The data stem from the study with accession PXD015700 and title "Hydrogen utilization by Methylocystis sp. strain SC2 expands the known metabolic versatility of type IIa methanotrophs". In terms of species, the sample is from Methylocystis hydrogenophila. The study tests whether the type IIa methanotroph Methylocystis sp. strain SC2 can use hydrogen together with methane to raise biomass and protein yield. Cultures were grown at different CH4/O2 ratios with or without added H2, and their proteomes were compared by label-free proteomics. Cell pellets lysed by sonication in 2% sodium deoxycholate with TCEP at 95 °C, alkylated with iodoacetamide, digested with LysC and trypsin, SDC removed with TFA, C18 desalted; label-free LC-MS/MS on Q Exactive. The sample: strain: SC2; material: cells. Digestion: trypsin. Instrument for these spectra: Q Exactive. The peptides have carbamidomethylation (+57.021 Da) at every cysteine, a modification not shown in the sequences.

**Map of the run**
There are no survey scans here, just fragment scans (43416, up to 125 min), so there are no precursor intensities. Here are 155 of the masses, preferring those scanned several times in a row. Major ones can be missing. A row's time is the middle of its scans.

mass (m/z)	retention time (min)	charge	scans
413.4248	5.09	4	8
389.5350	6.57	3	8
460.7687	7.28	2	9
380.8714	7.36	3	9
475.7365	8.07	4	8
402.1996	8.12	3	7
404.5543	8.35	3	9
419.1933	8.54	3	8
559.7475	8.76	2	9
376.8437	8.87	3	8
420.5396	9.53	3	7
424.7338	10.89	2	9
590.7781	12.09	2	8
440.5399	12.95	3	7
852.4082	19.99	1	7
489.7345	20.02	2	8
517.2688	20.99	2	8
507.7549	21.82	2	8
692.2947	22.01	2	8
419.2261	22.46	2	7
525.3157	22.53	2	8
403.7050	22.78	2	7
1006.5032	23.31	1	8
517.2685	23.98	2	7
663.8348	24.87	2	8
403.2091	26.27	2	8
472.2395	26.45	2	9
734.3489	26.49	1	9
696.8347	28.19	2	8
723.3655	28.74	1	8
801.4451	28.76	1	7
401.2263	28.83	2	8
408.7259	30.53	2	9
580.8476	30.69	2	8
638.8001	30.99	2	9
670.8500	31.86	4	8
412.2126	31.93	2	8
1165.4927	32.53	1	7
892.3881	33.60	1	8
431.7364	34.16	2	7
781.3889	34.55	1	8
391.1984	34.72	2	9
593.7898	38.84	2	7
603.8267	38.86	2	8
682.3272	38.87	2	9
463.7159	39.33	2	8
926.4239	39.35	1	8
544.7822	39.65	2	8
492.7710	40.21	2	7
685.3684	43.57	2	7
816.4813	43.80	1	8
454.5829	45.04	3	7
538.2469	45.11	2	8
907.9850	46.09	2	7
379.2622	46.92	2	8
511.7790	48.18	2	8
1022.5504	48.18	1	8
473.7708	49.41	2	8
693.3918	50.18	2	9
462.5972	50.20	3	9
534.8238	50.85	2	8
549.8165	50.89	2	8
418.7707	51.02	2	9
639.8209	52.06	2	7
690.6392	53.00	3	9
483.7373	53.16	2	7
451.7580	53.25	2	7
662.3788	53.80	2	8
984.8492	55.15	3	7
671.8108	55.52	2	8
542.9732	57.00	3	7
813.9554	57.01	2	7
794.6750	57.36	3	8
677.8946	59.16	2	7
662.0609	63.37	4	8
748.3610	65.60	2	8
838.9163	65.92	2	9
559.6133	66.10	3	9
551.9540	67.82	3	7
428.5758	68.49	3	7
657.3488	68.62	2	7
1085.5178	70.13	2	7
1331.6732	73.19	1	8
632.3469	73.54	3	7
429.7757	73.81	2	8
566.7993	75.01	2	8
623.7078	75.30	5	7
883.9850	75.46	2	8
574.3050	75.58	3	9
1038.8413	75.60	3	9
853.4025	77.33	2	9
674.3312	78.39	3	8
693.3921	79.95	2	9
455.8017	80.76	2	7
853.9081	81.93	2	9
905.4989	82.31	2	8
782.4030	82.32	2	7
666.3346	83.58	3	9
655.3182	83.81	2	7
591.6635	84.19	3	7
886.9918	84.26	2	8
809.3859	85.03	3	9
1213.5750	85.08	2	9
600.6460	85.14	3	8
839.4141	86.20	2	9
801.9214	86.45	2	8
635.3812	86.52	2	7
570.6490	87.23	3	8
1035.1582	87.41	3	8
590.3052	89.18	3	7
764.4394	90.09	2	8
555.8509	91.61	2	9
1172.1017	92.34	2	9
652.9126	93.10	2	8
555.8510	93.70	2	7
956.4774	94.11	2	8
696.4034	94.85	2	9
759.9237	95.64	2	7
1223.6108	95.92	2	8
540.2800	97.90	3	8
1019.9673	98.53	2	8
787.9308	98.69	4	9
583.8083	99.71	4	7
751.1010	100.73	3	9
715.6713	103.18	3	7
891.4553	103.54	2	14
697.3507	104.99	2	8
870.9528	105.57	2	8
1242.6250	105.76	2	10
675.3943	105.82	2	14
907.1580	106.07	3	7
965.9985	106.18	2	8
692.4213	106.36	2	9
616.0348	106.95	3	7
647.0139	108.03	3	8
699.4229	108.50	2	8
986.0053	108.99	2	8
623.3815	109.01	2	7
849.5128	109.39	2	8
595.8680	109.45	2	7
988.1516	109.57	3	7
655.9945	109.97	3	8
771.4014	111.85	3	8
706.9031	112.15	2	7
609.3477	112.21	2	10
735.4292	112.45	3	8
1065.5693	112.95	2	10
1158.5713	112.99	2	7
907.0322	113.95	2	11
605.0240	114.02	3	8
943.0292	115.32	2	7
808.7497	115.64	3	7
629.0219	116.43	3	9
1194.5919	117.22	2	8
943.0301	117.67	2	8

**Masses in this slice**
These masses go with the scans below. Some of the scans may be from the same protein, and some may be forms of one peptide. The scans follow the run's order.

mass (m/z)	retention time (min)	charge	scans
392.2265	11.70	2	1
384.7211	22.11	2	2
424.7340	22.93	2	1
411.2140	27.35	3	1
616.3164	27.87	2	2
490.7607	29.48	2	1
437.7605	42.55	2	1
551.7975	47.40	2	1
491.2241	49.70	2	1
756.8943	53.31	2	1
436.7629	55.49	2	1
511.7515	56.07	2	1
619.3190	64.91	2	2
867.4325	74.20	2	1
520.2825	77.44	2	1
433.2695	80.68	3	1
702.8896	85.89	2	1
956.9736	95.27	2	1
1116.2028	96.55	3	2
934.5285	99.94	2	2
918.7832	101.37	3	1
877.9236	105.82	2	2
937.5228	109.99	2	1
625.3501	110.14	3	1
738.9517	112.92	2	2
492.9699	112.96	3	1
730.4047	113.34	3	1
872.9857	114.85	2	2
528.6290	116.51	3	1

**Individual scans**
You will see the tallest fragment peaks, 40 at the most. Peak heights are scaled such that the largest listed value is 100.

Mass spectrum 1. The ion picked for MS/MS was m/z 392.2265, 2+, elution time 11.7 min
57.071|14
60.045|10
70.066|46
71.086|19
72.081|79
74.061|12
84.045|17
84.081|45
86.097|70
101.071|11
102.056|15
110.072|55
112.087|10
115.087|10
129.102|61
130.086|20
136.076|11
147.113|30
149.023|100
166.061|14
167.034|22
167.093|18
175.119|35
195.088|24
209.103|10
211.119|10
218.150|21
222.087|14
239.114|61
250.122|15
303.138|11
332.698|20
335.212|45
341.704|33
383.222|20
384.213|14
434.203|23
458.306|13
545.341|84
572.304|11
Explained peaks:
- y1, 175.119
- y4, 458.306
- y5, 545.341
- y6^2, 341.704
- b2, 239.114
- y6-18^2, 332.698
- a1, 74.061
- a2, 211.119
- p-18^2, 383.222
- imm(S), 60.045
- imm(V), 72.081
- imm(L/I), 86.097
- imm(H), 110.072
- imm(R-17), 112.087
Ranked matches:
#1 THSIVAR, probability 95%
From: Methylenetetrahydrofolate reductase (metF, A0ABX6ELJ8, Methylocystis rosea)

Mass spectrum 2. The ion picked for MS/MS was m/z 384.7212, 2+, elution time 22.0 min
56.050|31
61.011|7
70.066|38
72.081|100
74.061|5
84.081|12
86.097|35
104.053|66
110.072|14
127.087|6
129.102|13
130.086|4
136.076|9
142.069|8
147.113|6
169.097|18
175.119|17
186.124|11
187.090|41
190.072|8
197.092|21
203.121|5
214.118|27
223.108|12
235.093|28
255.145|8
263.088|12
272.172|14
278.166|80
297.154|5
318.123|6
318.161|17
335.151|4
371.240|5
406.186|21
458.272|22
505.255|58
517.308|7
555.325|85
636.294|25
Explained peaks:
- y1, 175.119
- y2, 272.172
- y3, 371.240
- y4, 458.272
- y5, 555.325
- y5^2, 278.166
- b2, 214.118
- y2-17, 255.145
- b2-17, 197.092
- a2, 186.124
- imm(P), 70.066
- imm(V), 72.081
Ranked matches:
#1 VNPSVPR, probability 99%
From: TonB-dependent siderophore receptor (F7D13_00305, A0ABX6EL62, Methylocystis rosea)

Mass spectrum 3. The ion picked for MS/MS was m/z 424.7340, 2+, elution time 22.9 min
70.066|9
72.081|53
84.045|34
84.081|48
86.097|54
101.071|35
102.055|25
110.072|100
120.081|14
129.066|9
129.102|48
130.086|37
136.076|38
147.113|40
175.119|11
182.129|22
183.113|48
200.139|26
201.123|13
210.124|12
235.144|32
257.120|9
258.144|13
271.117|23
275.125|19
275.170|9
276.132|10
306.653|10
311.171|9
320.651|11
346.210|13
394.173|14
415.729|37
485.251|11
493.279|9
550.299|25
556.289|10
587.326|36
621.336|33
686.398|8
Explained peaks:
- y1, 147.113
- y2, 275.170
- y3, 346.210
- y4, 493.279
- y5, 550.299
- y6, 621.336
- y6^2, 311.171
- y1-18, 129.102
- y1-17, 130.086
- y2-17, 258.144
- b2-18, 210.124
- b5-18, 485.251
- b6-18, 556.289
- a1, 101.071
- a2, 200.139
- p-18^2, 415.729
- int. AGF, 276.132
- imm(V), 72.081
- imm(Q-17), 84.045
- imm(K-17), 84.081
- imm(F), 120.081
Ranked matches:
#1 QVAGFAQK, probability 99%
From: Methylenetetrahydrofolate reductase (metF, A0ABX6ELJ8, Methylocystis rosea)

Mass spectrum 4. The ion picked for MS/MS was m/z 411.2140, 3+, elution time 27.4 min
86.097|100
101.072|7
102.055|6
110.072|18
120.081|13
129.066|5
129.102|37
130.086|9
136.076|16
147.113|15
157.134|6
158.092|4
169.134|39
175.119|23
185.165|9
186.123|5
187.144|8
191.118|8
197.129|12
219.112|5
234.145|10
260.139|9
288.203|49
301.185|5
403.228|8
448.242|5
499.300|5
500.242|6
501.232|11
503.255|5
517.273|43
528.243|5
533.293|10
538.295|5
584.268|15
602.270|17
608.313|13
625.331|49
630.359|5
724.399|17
Explained peaks:
- y1, 175.119
- y2, 288.203
- y3, 403.228
- y4, 517.273
- y5, 630.359
- b5, 501.232
- b6, 602.270
- y1-17, 158.092
- y4-17, 500.242
- b6-18, 584.268
- imm(L/I), 86.097
- imm(E), 102.055
Ranked matches:
#1 KADGETINDLR, probability 99%
From: TonB-dependent siderophore receptor (F7D13_00305, A0ABX6EL62, Methylocystis rosea)

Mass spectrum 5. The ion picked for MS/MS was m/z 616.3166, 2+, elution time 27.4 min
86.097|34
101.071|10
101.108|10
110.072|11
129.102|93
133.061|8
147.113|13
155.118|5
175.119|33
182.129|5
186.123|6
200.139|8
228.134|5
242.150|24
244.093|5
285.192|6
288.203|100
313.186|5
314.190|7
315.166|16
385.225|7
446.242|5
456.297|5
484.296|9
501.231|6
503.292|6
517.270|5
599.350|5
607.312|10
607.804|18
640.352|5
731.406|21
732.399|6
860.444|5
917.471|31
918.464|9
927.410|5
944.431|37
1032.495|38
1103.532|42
Same neutral mass as scan 4, in a different charge state and at about the same time. Shared peaks include scan 4's b5, y1, y2 and y4.
Explained peaks:
- y1, 175.119
- y2, 288.203
- y4, 517.270
- y6, 731.406
- y7, 860.444
- y8, 917.471
- y9, 1032.495
- y10, 1103.532
- b2, 200.139
- b3, 315.166
- b5, 501.231
- b9, 944.431
- b2-18, 182.129
- b9-17, 927.410
- a1, 101.108
- p-18^2, 607.312
- p-17^2, 607.804
- int. IN, 228.134
- int. ADG, 244.093
- imm(L/I), 86.097
Ranked matches:
#1 KADGETINDLR, probability 99%
From: TonB-dependent siderophore receptor (F7D13_00305, A0ABX6EL62, Methylocystis rosea)

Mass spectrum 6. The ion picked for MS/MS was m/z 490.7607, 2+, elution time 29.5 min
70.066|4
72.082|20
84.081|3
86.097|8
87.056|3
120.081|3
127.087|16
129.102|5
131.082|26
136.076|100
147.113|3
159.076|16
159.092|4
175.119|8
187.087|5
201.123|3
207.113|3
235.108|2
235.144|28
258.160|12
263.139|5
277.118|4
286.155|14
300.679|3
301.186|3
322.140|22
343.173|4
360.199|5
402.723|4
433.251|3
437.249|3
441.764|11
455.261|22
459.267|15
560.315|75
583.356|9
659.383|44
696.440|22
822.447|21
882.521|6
Explained peaks:
- y1, 175.119
- y3, 360.199
- y4, 459.267
- y5, 560.315
- y6, 659.383
- y7, 822.447
- b2, 159.076
- b3, 322.140
- y3-17, 343.173
- y7-18^2, 402.723
- a2, 131.082
- int. VT, 201.123
- int. AY-28, 207.113
- int. AY, 235.108
- int. YV-28, 235.144
- int. YV, 263.139
- imm(V), 72.082
- imm(N), 87.056
- imm(Y), 136.076
Ranked matches:
#1 SAYVTVNAR, probability 99%
From: TonB-dependent siderophore receptor (F7D13_00305, A0ABX6EL62, Methylocystis rosea)
Apparently also in the isolation window: VWIKPGPGK (2+), giving y1 147.113, b2 286.155, y3 301.186, y5 455.261, y6 583.356, y7 696.440, y8 882.521

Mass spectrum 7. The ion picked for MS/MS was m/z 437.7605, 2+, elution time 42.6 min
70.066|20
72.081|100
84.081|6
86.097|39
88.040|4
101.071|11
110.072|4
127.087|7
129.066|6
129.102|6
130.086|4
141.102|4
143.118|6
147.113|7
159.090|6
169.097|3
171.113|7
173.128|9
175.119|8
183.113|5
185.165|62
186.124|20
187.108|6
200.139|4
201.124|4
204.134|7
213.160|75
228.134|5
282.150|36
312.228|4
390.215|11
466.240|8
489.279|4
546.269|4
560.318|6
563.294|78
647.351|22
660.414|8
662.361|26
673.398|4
Explained peaks:
- y1, 175.119
- y4, 466.240
- y5, 563.294
- y5^2, 282.150
- y6, 662.361
- b2, 213.160
- b3, 312.228
- y5-17, 546.269
- a2, 185.165
- imm(P), 70.066
- imm(V), 72.081
- imm(L/I), 86.097
Ranked matches:
#1 VIVPGYAR, probability 95%
From: TonB-dependent siderophore receptor (F7D13_00305, A0ABX6EL62, Methylocystis rosea)

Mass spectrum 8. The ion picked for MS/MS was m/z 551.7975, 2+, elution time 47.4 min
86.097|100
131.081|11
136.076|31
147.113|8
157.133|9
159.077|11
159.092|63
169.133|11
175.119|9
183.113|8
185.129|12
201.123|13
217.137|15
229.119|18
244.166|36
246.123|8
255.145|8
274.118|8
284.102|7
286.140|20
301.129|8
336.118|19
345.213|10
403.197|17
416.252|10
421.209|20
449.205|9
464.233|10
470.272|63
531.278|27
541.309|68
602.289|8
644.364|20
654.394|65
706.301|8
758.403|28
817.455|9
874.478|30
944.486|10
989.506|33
Explained peaks:
- y1, 175.119
- y4, 470.272
- y5, 541.309
- y6, 654.394
- y7, 817.455
- y8, 874.478
- y9, 989.506
- b2, 229.119
- b3, 286.140
- b4, 449.205
- y2-17, 255.145
- a2, 201.123
- a4, 421.209
- int. LA-28, 157.133
- int. LA, 185.129
- int. DGY, 336.118
- imm(L/I), 86.097
- imm(Y), 136.076
Ranked matches:
#1 LDGYLAPTPR, probability 99%
From: TonB-dependent siderophore receptor (F7D13_00305, A0ABX6EL62, Methylocystis rosea)

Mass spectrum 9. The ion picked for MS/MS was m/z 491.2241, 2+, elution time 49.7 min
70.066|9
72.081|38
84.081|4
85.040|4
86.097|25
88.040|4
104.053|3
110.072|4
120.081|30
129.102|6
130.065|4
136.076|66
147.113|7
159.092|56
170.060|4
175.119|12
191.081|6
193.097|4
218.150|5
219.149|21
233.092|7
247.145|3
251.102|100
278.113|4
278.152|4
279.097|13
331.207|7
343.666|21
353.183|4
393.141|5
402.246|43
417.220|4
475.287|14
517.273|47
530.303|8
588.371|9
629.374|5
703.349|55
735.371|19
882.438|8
Explained peaks:
- y1, 175.119
- y3, 331.207
- y4, 402.246
- y5, 517.273
- y6, 703.349
- b2, 279.097
- y6-17^2, 343.666
- a1, 88.040
- a2, 251.102
- imm(V), 72.081
- imm(Y), 136.076
- imm(W), 159.092
Ranked matches:
#1 DYWDAGVR, probability 99%
From: Methylenetetrahydrofolate reductase (metF, A0ABX6ELJ8, Methylocystis rosea)

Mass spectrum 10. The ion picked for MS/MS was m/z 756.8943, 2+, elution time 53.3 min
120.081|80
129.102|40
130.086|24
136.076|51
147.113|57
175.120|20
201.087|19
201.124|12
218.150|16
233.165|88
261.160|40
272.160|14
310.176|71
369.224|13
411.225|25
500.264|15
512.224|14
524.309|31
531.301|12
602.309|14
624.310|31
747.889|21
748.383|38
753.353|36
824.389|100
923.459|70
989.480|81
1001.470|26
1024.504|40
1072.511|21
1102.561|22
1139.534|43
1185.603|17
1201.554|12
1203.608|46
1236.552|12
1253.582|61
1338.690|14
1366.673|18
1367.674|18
Explained peaks:
- y1, 147.113
- y2, 310.176
- y3, 411.225
- y4, 524.309
- b4, 531.301
- b8, 989.480
- b9, 1102.561
- b10, 1203.608
- b10^2, 602.309
- b11, 1366.673
- y1-18, 129.102
- y1-17, 130.086
- b10-18, 1185.603
- p-18^2, 747.889
- p-17^2, 748.383
- int. IF-28, 233.165
- int. IF, 261.160
- imm(F), 120.081
- imm(Y), 136.076
- b11 13C, 1367.674
Ranked matches:
#1 RNIFNQTDLTYK, probability 90%
From: TonB-dependent siderophore receptor (F7D13_00305, A0ABX6EL62, Methylocystis rosea)

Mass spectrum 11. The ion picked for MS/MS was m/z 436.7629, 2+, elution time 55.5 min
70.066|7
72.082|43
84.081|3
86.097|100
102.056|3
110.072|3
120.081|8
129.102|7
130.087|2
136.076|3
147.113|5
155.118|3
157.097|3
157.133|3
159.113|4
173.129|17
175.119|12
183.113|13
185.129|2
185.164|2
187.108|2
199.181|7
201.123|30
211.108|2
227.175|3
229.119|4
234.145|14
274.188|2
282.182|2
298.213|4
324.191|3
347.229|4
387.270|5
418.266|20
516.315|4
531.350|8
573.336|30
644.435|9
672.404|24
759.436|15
Explained peaks:
- y1, 175.119
- y2, 274.188
- y3, 387.270
- y4, 516.315
- y5, 573.336
- y6, 672.404
- y7, 759.436
- b2, 201.123
- b2-18, 183.113
- b3-18, 282.182
- a2, 173.129
- int. VG-28, 129.102
- int. VG, 157.097
- int. SV-28, 159.113
- int. SV, 187.108
- imm(V), 72.082
- imm(L/I), 86.097
- imm(E), 102.056
Ranked matches:
#1 LSVGEIVR, probability 99%
From: Rrf2 family transcriptional regulator (F7D13_01610, A0ABX6ED43, Methylocystis rosea)
Apparently also in the isolation window: EVLIAISK (2+), giving y1 147.113, b2 229.119, y2 234.145, y3 347.229, y4 418.266, y5 531.350, y6 644.435

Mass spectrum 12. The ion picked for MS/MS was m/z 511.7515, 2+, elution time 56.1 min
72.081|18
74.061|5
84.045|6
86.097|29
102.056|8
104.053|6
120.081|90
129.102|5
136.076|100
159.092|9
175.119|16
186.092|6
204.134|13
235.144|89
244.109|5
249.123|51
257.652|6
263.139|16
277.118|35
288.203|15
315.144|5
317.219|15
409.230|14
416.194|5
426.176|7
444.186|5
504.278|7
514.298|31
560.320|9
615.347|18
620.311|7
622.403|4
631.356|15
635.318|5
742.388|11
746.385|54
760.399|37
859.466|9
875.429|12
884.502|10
Explained peaks:
- y1, 175.119
- y2, 288.203
- y4, 514.298
- y4^2, 257.652
- y5, 615.347
- y6, 746.385
- y7, 875.429
- b2, 277.118
- a2, 249.123
- imm(T), 74.061
- imm(E-18), 84.045
- imm(L/I), 86.097
- imm(E), 102.056
- imm(M), 104.053
- imm(F), 120.081
Ranked matches:
#1 FEMTPEIR, probability 99%
From: TonB-dependent siderophore receptor (F7D13_00305, A0ABX6EL62, Methylocystis rosea)

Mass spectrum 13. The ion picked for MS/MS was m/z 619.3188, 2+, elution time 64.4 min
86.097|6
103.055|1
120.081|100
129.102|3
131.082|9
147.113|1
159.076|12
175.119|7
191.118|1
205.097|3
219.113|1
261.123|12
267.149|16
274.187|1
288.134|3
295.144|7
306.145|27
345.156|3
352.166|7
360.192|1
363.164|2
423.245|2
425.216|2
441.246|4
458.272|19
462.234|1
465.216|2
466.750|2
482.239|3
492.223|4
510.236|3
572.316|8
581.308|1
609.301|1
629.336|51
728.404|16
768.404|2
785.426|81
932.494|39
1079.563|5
Explained peaks:
- y1, 175.119
- y2, 274.187
- y4, 458.272
- y5, 572.316
- y6, 629.336
- y7, 728.404
- y8, 785.426
- y9, 932.494
- y9^2, 466.750
- y10, 1079.563
- b2, 159.076
- b3, 306.145
- b5, 510.236
- b6, 609.301
- y4-17, 441.246
- y8-17, 768.404
- b3-18, 288.134
- b5-18, 492.223
- a2, 131.082
- a5, 482.239
- a6, 581.308
- int. AF-28, 191.118
- int. FG, 205.097
- int. AF, 219.113
- int. FF-28, 267.149
- int. FF, 295.144
- int. FFG, 352.166
- imm(F), 120.081
Ranked matches:
#1 SAFFGVGNPSVR, probability 99%
From: TonB-dependent siderophore receptor (F7D13_00305, A0ABX6EL62, Methylocystis rosea)

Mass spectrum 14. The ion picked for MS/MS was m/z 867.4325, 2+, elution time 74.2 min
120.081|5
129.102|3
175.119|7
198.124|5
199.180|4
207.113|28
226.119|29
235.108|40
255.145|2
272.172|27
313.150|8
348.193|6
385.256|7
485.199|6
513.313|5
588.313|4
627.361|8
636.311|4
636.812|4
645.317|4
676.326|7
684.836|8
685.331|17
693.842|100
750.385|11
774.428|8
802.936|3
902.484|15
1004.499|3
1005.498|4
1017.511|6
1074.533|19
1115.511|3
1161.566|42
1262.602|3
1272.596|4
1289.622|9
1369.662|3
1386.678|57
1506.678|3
Explained peaks:
- y1, 175.119
- y2, 272.172
- y3, 385.256
- y4, 513.313
- y5, 627.361
- y6, 774.428
- y7, 902.484
- y8, 1017.511
- y9, 1074.533
- y10, 1161.566
- y11, 1289.622
- y11^2, 645.317
- y12, 1386.678
- y12^2, 693.842
- y13^2, 750.385
- b2, 235.108
- b3, 348.193
- y2-17, 255.145
- y11-17, 1272.596
- y11-18^2, 636.311
- y12-17, 1369.662
- y12-18^2, 684.836
- y12-17^2, 685.331
- a2, 207.113
- int. PQ-28, 198.124
- int. PQ, 226.119
- int. PQS, 313.150
- int. PQSGD, 485.199
- imm(F), 120.081
- y11-18^2 13C, 636.812
Ranked matches:
#1 SFLPQSGDQFNQLPR, probability 99%
From: TonB-dependent siderophore receptor (F7D13_00305, A0ABX6EL62, Methylocystis rosea)

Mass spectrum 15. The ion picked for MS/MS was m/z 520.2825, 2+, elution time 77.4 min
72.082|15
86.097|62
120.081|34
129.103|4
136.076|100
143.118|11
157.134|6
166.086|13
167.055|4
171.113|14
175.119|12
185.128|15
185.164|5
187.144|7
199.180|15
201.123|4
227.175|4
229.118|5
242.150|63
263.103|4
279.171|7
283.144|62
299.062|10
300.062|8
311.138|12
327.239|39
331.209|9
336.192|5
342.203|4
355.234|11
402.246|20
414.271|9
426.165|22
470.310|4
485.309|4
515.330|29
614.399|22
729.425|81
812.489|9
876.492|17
Explained peaks:
- y1, 175.119
- y3, 331.209
- y4, 402.246
- y5, 515.330
- y6, 614.399
- y7, 729.425
- y8, 876.492
- b2, 311.138
- b3, 426.165
- a2, 283.144
- int. LA-28, 157.134
- int. LA, 185.128
- int. LAG, 242.150
- int. FD, 263.103
- imm(V), 72.082
- imm(L/I), 86.097
- imm(F), 120.081
- imm(Y), 136.076
Ranked matches:
#1 YFDVLAGVR, probability 99%
From: TonB-dependent siderophore receptor (F7D13_00305, A0ABX6EL62, Methylocystis rosea)
Apparently also in the isolation window: LIDLVAPIGK (2+), giving b2 227.175, b3 342.203, y4 414.271, y5 485.309, y8 812.489

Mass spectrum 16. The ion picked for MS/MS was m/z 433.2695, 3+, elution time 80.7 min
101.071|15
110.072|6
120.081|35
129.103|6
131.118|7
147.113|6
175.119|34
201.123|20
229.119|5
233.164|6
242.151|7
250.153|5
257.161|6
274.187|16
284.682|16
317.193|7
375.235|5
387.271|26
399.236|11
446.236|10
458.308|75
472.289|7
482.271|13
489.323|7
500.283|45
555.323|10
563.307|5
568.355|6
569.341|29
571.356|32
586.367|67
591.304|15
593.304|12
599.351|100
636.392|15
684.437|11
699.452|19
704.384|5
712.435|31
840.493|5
Explained peaks:
- y1, 175.119
- y2, 274.187
- y3, 387.271
- y4, 458.308
- y5, 586.367
- y6, 699.452
- y10^2, 571.356
- b3, 399.236
- b4, 500.283
- b5, 599.351
- b6, 712.435
- b7, 840.493
- y2-17, 257.161
- y5-17, 569.341
- b4-18, 482.271
- a4, 472.289
- a6, 684.437
- int. TV, 201.123
- int. LQ, 242.151
- imm(Q), 101.071
Ranked matches:
#1 RLETVLQALVR, probability 99%
From: Rrf2 family transcriptional regulator (F7D13_01610, A0ABX6ED43, Methylocystis rosea)

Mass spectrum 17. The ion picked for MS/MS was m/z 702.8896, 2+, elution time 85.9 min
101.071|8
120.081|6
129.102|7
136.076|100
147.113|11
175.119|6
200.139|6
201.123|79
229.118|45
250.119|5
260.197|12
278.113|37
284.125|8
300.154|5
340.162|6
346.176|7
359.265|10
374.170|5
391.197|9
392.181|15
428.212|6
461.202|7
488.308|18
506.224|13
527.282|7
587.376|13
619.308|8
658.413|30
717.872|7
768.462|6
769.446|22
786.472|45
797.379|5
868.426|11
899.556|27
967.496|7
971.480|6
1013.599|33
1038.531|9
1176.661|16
Explained peaks:
- y1, 147.113
- y2, 260.197
- y3, 359.265
- y4, 488.308
- y5, 587.376
- y6, 658.413
- y7, 786.472
- y8, 899.556
- y9, 1013.599
- y10, 1176.661
- b2, 229.118
- b3, 392.181
- b4, 506.224
- b5, 619.308
- y1-18, 129.102
- y7-18, 768.462
- y7-17, 769.446
- b3-18, 374.170
- a2, 201.123
- int. YN-28, 250.119
- int. YN, 278.113
- int. AVE, 300.154
- int. LYN, 391.197
- int. QAVE, 428.212
- imm(Q), 101.071
- imm(Y), 136.076
Ranked matches:
#1 DLYNIQAVEVLK, probability 99%
From: TonB-dependent siderophore receptor (F7D13_00305, A0ABX6EL62, Methylocystis rosea)

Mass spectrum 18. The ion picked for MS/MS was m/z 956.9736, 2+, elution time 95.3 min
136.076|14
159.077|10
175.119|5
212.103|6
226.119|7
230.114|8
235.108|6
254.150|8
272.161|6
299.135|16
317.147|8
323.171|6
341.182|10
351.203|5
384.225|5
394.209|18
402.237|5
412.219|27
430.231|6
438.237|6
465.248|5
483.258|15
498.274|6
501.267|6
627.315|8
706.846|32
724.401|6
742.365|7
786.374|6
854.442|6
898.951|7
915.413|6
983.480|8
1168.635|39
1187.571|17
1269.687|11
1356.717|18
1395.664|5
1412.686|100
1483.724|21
Explained peaks:
- y3, 351.203
- y4, 498.274
- y5, 627.315
- y7, 854.442
- y8, 983.480
- y10, 1187.571
- y12, 1412.686
- y12^2, 706.846
- y13, 1483.724
- y13^2, 742.365
- b2, 159.077
- b3, 230.114
- b4, 317.147
- b5, 430.231
- b6, 501.267
- y12-17, 1395.664
- b3-18, 212.103
- b4-18, 299.135
- b5-18, 412.219
- b6-18, 483.258
- a5, 402.237
- int. PQ, 226.119
- int. ASL-18, 254.150
- int. ASL, 272.161
Ranked matches:
#1 SAASLAPQGFENIEFGFK, probability 99%
From: TonB-dependent siderophore receptor (F7D13_00305, A0ABX6EL62, Methylocystis rosea)
Apparently also in the isolation window: YATGYSTPTFVFLTSTR (2+), giving y1 175.119, b2 235.108, y6 724.401, y10 1168.635, y11 1269.687, y12 1356.717

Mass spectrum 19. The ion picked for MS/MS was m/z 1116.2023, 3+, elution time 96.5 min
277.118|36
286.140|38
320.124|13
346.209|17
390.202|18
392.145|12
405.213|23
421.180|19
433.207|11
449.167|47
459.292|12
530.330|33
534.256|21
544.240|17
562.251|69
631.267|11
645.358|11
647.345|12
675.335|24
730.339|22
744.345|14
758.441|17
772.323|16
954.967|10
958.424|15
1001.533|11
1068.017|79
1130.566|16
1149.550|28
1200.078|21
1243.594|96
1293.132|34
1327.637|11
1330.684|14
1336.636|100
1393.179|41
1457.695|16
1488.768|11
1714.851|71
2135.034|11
Explained peaks:
- y3, 346.209
- y4, 459.292
- y5, 530.330
- y6, 645.358
- y7, 758.441
- y9, 1001.533
- y10, 1130.566
- y12, 1330.684
- y14, 1488.768
- y16, 1714.851
- y18^2, 954.967
- y20, 2135.034
- y20^2, 1068.017
- y21^2, 1149.550
- y22^2, 1200.078
- y23^2, 1243.594
- y24^2, 1293.132
- y25^2, 1336.636
- y26^2, 1393.179
- y27^2, 1457.695
- b3, 286.140
- b4, 433.207
- b5, 562.251
- b6, 675.335
- y25-18^2, 1327.637
- b5-18, 544.240
- a4, 405.213
- a5, 534.256
- int. FE, 277.118
- int. GDF, 320.124
- int. FEI, 390.202
- int. DFE, 392.145
- int. PEGH, 421.180
- int. GDFE, 449.167
Ranked matches:
#1 IGDFEISVSTYPEGHPESASIEQDLDALQAK, probability 99%
From: Methylenetetrahydrofolate reductase (metF, A0ABX6ELJ8, Methylocystis rosea)

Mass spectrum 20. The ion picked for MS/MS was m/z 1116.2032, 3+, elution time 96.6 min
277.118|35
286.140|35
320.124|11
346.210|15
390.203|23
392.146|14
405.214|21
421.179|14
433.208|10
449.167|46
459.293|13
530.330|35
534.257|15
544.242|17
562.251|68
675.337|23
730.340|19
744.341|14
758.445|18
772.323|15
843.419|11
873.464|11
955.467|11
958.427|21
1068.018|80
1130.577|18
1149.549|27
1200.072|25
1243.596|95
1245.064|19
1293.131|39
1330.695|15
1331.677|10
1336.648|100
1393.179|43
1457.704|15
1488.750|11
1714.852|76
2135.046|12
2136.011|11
Same precursor as scan 19 and at about the same time. Recurring here: that scan's y20^2, y21^2, y22^2, y23^2, y24^2, y25^2, y26^2 and y27^2.
Explained peaks:
- y3, 346.210
- y4, 459.293
- y5, 530.330
- y7, 758.445
- y8, 873.464
- y10, 1130.577
- y12, 1330.695
- y14, 1488.750
- y16, 1714.852
- y20, 2135.046
- y20^2, 1068.018
- y21^2, 1149.549
- y22^2, 1200.072
- y23^2, 1243.596
- y24^2, 1293.131
- y25^2, 1336.648
- y26^2, 1393.179
- y27^2, 1457.704
- b3, 286.140
- b4, 433.208
- b5, 562.251
- b6, 675.337
- b5-18, 544.242
- b8-18, 843.419
- a4, 405.214
- a5, 534.257
- int. FE, 277.118
- int. GDF, 320.124
- int. FEI, 390.203
- int. DFE, 392.146
- int. GDFE, 449.167
Ranked matches:
#1 IGDFEISVSTYPEGHPESASIEQDLDALQAK, probability 99%
From: Methylenetetrahydrofolate reductase (metF, A0ABX6ELJ8, Methylocystis rosea)

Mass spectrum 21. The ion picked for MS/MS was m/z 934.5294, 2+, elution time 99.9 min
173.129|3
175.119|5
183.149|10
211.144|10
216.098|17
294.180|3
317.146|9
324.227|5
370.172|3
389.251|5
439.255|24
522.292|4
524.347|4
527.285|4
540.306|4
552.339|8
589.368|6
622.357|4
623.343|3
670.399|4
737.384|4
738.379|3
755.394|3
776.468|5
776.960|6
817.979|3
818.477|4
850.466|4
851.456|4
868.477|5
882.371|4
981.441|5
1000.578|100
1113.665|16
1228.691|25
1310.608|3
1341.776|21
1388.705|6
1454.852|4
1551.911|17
Explained peaks:
- y1, 175.119
- y3, 389.251
- y5, 589.368
- y9, 1000.578
- y10, 1113.665
- y11, 1228.691
- y12, 1341.776
- y13, 1454.852
- y14, 1551.911
- b2, 216.098
- b3, 317.146
- b5, 527.285
- b7, 755.394
- b8, 868.477
- y15-18^2, 817.979
- y15-17^2, 818.477
- b6-18, 622.357
- b6-17, 623.343
- b7-18, 737.384
- b8-18, 850.466
- b8-17, 851.456
- int. PI-28, 183.149
- int. PI, 211.144
- int. PIL, 324.227
- int. PILN(deam), 439.255
- int. PILN(deam)I, 552.339
Ranked matches:
#1 TNTPILN(deam)IPQSVTVLTR, probability 99%
From: TonB-dependent siderophore receptor (F7D13_00305, A0ABX6EL62, Methylocystis rosea)

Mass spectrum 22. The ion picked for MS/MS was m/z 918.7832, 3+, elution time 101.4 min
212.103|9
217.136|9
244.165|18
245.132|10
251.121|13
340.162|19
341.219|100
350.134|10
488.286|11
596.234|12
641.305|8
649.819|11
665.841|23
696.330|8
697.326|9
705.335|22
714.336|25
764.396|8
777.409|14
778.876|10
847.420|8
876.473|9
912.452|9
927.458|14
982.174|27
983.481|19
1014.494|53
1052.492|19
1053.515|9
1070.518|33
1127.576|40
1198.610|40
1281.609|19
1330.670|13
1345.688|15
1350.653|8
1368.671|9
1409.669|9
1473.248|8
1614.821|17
Explained peaks:
- y2, 244.165
- y3, 341.219
- y4, 488.286
- y6, 764.396
- y7, 927.458
- y8, 1014.494
- y9, 1127.576
- y10, 1198.610
- y11, 1345.688
- b6, 714.336
- b8, 912.452
- b9, 983.481
- b10, 1070.518
- b12, 1281.609
- b12^2, 641.305
- b13, 1409.669
- b13^2, 705.335
- b14^2, 778.876
- b6-18, 696.330
- b6-17, 697.326
- b10-18, 1052.492
- a2, 251.121
- int. PN, 212.103
- int. PNQ, 340.162
Ranked matches:
#1 MFNALHPTASPNQFAISYEFFPPK, probability 99%
From: Methylenetetrahydrofolate reductase (metF, A0ABX6ELJ8, Methylocystis rosea)

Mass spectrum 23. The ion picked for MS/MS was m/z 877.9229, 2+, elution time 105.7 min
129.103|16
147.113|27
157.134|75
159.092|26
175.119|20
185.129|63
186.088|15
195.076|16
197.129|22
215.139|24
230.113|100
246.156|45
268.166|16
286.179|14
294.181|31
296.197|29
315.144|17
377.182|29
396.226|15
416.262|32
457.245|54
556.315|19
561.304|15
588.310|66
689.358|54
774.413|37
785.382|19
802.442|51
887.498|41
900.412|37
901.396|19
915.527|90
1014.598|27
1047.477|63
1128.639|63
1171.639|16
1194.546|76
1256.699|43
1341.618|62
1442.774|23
Explained peaks:
- y1, 147.113
- y2, 294.181
- y3, 457.245
- y4, 556.315
- y6, 785.382
- y7, 900.412
- y8, 1047.477
- y9, 1194.546
- y10, 1341.618
- b2, 185.129
- b3, 286.179
- b5, 561.304
- y1-18, 129.103
- b3-18, 268.166
- b4-18, 396.226
- a2, 157.134
- int. TQF, 377.182
Ranked matches:
#1 AITQFFFDNDVYFK, probability 99%
From: Methylenetetrahydrofolate reductase (metF, A0ABX6ELJ8, Methylocystis rosea)

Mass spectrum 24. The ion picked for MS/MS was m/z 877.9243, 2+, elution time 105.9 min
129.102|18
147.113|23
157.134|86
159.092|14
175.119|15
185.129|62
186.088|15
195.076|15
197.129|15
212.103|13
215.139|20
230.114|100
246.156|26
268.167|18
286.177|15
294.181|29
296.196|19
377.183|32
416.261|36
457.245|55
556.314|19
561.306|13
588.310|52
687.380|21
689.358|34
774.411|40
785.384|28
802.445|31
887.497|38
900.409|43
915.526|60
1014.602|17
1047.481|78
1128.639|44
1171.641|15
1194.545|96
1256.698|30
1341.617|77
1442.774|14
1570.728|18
The same precursor as scan 23 and at about the same time. Shared peaks include scan 23's y2, y3, y4, y6, y7, y8, y9 and y10.
Explained peaks:
- y1, 147.113
- y2, 294.181
- y3, 457.245
- y4, 556.314
- y6, 785.384
- y7, 900.409
- y8, 1047.481
- y9, 1194.545
- y10, 1341.617
- y12, 1570.728
- b2, 185.129
- b3, 286.177
- b5, 561.306
- y1-18, 129.102
- b3-18, 268.167
- a2, 157.134
- int. IT-18, 197.129
- int. TQ-18, 212.103
- int. IT, 215.139
- int. TQ, 230.114
- int. TQF, 377.183
Ranked matches:
#1 AITQFFFDNDVYFK, probability 99%
From: Methylenetetrahydrofolate reductase (metF, A0ABX6ELJ8, Methylocystis rosea)

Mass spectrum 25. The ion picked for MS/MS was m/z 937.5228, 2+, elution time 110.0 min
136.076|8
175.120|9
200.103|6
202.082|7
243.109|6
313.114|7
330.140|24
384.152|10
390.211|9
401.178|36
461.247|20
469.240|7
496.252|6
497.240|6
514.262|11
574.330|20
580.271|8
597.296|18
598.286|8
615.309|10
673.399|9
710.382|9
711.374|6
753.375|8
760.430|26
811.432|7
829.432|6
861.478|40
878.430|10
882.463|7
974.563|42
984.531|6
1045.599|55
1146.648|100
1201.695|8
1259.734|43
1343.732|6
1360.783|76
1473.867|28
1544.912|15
Explained peaks:
- y1, 175.120
- y3, 390.211
- y4, 461.247
- y5, 574.330
- y6, 673.399
- y7, 760.430
- y8, 861.478
- y9, 974.563
- y10, 1045.599
- y11, 1146.648
- y12, 1259.734
- y13, 1360.783
- y14, 1473.867
- y15, 1544.912
- b2, 202.082
- b3, 330.140
- b4, 401.178
- b5, 514.262
- b6, 615.309
- b3-17, 313.114
- b4-17, 384.152
- b5-18, 496.252
- b5-17, 497.240
- b6-18, 597.296
- b6-17, 598.286
- b7-18, 710.382
- b7-17, 711.374
- b8-18, 811.432
- b9-18, 882.463
- int. QA, 200.103
- int. NQ, 243.109
Ranked matches:
#1 SNQALTLTALTSVLANTR, probability 99%
From: TonB-dependent siderophore receptor (F7D13_00305, A0ABX6EL62, Methylocystis rosea)

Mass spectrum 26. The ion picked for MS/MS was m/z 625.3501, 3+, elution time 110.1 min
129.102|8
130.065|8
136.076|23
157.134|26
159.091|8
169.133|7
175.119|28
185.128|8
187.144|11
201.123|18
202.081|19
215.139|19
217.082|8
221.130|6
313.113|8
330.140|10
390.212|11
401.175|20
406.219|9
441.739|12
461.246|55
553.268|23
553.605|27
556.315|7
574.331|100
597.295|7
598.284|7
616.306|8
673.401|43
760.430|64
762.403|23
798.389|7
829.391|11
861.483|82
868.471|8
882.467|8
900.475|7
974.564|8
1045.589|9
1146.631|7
The same neutral mass as scan 25, at another charge and at about the same time. Shared peaks include that scan's y4, y5, y6, y7, y8, y9, y10 and y11.
Explained peaks:
- y1, 175.119
- y3, 390.212
- y4, 461.246
- y5, 574.331
- y6, 673.401
- y7, 760.430
- y8, 861.483
- y9, 974.564
- y10, 1045.589
- y11, 1146.631
- b2, 202.081
- b3, 330.140
- b4, 401.175
- b9, 900.475
- y5-18, 556.315
- b3-17, 313.113
- b6-18, 597.295
- b6-17, 598.284
- b9-18, 882.467
- int. AL-28, 157.134
- int. AL, 185.128
- int. LT-28, 187.144
- int. LT, 215.139
Ranked matches:
#1 SNQALTLTALTSVLANTR, probability 99%
From: TonB-dependent siderophore receptor (F7D13_00305, A0ABX6EL62, Methylocystis rosea)

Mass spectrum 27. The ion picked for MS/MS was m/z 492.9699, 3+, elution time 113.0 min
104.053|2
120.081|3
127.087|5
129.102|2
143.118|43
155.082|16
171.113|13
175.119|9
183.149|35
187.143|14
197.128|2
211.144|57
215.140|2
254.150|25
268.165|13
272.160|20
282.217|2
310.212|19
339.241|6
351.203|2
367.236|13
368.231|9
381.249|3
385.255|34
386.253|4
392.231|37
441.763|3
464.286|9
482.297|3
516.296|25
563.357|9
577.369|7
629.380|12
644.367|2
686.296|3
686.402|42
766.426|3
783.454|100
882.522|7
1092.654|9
Explained peaks:
- y1, 175.119
- y3, 385.255
- y4, 516.296
- y5, 629.380
- y6, 686.402
- y7, 783.454
- y7^2, 392.231
- y8, 882.522
- y8^2, 441.763
- b2, 171.113
- b3, 272.160
- b5, 482.297
- b11, 1092.654
- y3-17, 368.231
- y7-17, 766.426
- b3-18, 254.150
- b4-18, 367.236
- b5-18, 464.286
- b6-18, 577.369
- a2, 143.118
- int. PG-28, 127.087
- int. PG, 155.082
- int. IP-28, 183.149
- int. IT-28, 187.143
- int. VP, 197.128
- int. IP, 211.144
- int. IT, 215.140
- int. PGI, 268.165
- int. PIV, 310.212
- imm(M), 104.053
Ranked matches:
#1 GITIPIVPGIMPIR, probability 99%
From: Methylenetetrahydrofolate reductase (metF, A0ABX6ELJ8, Methylocystis rosea)

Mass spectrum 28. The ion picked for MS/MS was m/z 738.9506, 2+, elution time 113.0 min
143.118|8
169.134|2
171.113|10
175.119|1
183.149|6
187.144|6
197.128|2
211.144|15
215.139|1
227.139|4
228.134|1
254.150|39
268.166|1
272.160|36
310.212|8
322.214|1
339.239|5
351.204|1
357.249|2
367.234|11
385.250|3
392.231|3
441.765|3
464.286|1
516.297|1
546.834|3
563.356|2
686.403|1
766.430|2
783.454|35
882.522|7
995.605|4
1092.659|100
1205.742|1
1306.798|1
The same neutral mass as scan 27, at another charge and at about the same time. Shared peaks include scan 27's b3, y1, y4, y6, y7, y7^2, y8 and y8^2.
Explained peaks:
- y1, 175.119
- y4, 516.297
- y6, 686.403
- y7, 783.454
- y7^2, 392.231
- y8, 882.522
- y8^2, 441.765
- y9, 995.605
- y10^2, 546.834
- y11, 1205.742
- y12, 1306.798
- b2, 171.113
- b3, 272.160
- y7-17, 766.430
- b3-18, 254.150
- b4-18, 367.234
- b5-18, 464.286
- a2, 143.118
- int. VP-28, 169.134
- int. IP-28, 183.149
- int. IT-28, 187.144
- int. VP, 197.128
- int. IP, 211.144
- int. IT, 215.139
- int. PGI, 268.166
- int. PIV, 310.212
Ranked matches:
#1 GITIPIVPGIMPIR, probability 99%
From: Methylenetetrahydrofolate reductase (metF, A0ABX6ELJ8, Methylocystis rosea)

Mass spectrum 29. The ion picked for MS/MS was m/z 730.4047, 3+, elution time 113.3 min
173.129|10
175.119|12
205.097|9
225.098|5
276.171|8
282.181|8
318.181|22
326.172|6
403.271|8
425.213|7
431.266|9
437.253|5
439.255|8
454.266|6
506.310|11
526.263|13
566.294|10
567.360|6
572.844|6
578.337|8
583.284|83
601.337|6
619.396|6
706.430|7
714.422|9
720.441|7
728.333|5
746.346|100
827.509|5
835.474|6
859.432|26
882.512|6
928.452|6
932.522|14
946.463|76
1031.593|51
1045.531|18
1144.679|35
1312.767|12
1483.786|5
Explained peaks:
- y1, 175.119
- y3, 425.213
- y4, 526.263
- y5, 583.284
- y6, 746.346
- y7, 859.432
- y8, 946.463
- y9, 1045.531
- y13, 1483.786
- b2, 205.097
- b3, 318.181
- b4, 431.266
- b5, 578.337
- b6, 706.430
- b9, 1031.593
- b10, 1144.679
- b10^2, 572.844
- y6-18, 728.333
- y8-18, 928.452
- b12-18, 1312.767
- a4, 403.271
- int. FK, 276.171
- int. PVE, 326.172
- int. PVEI, 439.255
- int. KPVE, 454.266
Ranked matches:
#1 FGLIFKPVEIVSLYGTYSR, probability 98%
From: TonB-dependent siderophore receptor (F7D13_00305, A0ABX6EL62, Methylocystis rosea)

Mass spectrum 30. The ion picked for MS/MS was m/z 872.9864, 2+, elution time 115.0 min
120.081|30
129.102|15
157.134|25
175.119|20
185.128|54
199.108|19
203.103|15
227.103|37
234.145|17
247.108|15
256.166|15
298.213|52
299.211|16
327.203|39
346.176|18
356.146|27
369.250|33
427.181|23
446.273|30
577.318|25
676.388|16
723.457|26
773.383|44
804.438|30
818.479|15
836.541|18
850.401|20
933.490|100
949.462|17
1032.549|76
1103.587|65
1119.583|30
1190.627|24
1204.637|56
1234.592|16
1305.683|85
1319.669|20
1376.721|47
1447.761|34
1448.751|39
Explained peaks:
- y1, 175.119
- y4, 446.273
- y5, 577.318
- y6, 676.388
- y7, 804.438
- y8, 933.490
- y9, 1032.549
- y10, 1103.587
- y11, 1204.637
- y12, 1305.683
- y13, 1376.721
- y14, 1447.761
- b2, 185.128
- b3, 298.213
- b4, 369.250
- a2, 157.134
- int. TT, 203.103
- int. IAA, 256.166
Ranked matches:
#1 ALIAATTAVEQVMSLAR, probability 99%
From: Methylenetetrahydrofolate reductase (metF, A0ABX6ELJ8, Methylocystis rosea)

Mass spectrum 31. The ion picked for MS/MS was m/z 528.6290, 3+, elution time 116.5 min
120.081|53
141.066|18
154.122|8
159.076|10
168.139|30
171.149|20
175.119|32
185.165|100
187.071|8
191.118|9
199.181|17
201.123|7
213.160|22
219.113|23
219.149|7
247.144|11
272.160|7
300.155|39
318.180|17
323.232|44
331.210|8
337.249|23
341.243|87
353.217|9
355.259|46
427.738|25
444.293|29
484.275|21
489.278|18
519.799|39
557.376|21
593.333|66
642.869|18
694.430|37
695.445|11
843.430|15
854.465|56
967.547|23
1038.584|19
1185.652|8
Explained peaks:
- y1, 175.119
- y3, 331.210
- y4, 444.293
- y5, 557.376
- y6, 694.430
- y7, 854.465
- y7^2, 427.738
- y8, 967.547
- y8^2, 484.275
- y9, 1038.584
- y9^2, 519.799
- y10, 1185.652
- y10^2, 593.333
- y11^2, 642.869
- b2, 187.071
- b3, 300.155
- a2, 159.076
- a3, 272.160
- int. LV-28, 185.165
- int. FA-28, 191.118
- int. LV, 213.160
- int. FA, 219.113
- int. VF-28, 219.149
- int. VF, 247.144
- int. VFA, 318.180
- imm(F), 120.081
Ranked matches:
#1 ADLVFAICHLLGVR, probability 99%
From: Methylenetetrahydrofolate reductase (metF, A0ABX6ELJ8, Methylocystis rosea)

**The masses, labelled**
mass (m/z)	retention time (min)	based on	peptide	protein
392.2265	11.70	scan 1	THSIVAR	metF
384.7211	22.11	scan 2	VNPSVPR	TonB-dependent siderophore receptor (A0ABX6EL62)
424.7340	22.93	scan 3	QVAGFAQK	metF
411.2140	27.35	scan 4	KADGETINDLR	TonB-dependent siderophore receptor (A0ABX6EL62)
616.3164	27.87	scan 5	KADGETINDLR	TonB-dependent siderophore receptor (A0ABX6EL62)
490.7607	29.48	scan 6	SAYVTVNAR	TonB-dependent siderophore receptor (A0ABX6EL62)
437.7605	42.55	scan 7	VIVPGYAR	TonB-dependent siderophore receptor (A0ABX6EL62)
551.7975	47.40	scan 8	LDGYLAPTPR	TonB-dependent siderophore receptor (A0ABX6EL62)
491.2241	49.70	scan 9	DYWDAGVR	metF
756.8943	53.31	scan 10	RNIFNQTDLTYK	TonB-dependent siderophore receptor (A0ABX6EL62)
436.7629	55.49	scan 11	LSVGEIVR	Rrf2 family transcriptional regulator (A0ABX6ED43)
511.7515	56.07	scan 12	FEMTPEIR	TonB-dependent siderophore receptor (A0ABX6EL62)
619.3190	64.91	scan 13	SAFFGVGNPSVR	TonB-dependent siderophore receptor (A0ABX6EL62)
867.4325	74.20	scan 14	SFLPQSGDQFNQLPR	TonB-dependent siderophore receptor (A0ABX6EL62)
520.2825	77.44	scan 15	YFDVLAGVR	TonB-dependent siderophore receptor (A0ABX6EL62)
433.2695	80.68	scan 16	RLETVLQALVR	Rrf2 family transcriptional regulator (A0ABX6ED43)
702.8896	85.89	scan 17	DLYNIQAVEVLK	TonB-dependent siderophore receptor (A0ABX6EL62)
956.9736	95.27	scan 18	SAASLAPQGFENIEFGFK	TonB-dependent siderophore receptor (A0ABX6EL62)
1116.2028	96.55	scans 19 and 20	IGDFEISVSTYPEGHPESASIEQDLDALQAK	metF
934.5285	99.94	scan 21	TNTPILN(deam)IPQSVTVLTR	TonB-dependent siderophore receptor (A0ABX6EL62)
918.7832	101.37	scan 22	MFNALHPTASPNQFAISYEFFPPK	metF
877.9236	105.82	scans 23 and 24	AITQFFFDNDVYFK	metF
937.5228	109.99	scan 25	SNQALTLTALTSVLANTR	TonB-dependent siderophore receptor (A0ABX6EL62)
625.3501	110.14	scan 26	SNQALTLTALTSVLANTR	TonB-dependent siderophore receptor (A0ABX6EL62)
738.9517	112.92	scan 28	GITIPIVPGIMPIR	metF
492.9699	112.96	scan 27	GITIPIVPGIMPIR	metF
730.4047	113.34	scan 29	FGLIFKPVEIVSLYGTYSR	TonB-dependent siderophore receptor (A0ABX6EL62)
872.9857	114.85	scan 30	ALIAATTAVEQVMSLAR	metF
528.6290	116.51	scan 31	ADLVFAICHLLGVR	metF

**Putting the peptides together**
- Scans 1, 3, 9, 19, 20, 22, 23, 24, 27, 28, 30 and 31: 9 peptides of Methylenetetrahydrofolate reductase (metF, A0ABX6ELJ8, Methylocystis rosea). These scans cover residues 1-24, 61-67, 96-103, 140-170, 178-191, 200-213, 217-224, 248-264 and 278-291 of its 299 residues.
- Scans 2, 4, 5, 6, 7, 8, 10, 12, 13, 14, 15, 17, 18, 21, 25, 26 and 29: 15 peptides of TonB-dependent siderophore receptor (F7D13_00305, A0ABX6EL62, Methylocystis rosea). These scans cover residues 139-155, 213-224, 246-256, 359-370, 445-474, 553-561, 589-640, 659-676, 725-731, 773-780 and 824-832 of its 833 residues.
- Scans 11 and 16: 2 peptides of Rrf2 family transcriptional regulator (F7D13_01610, A0ABX6ED43, Methylocystis rosea). These scans cover residues 42-52 and 75-82 of its 148 residues.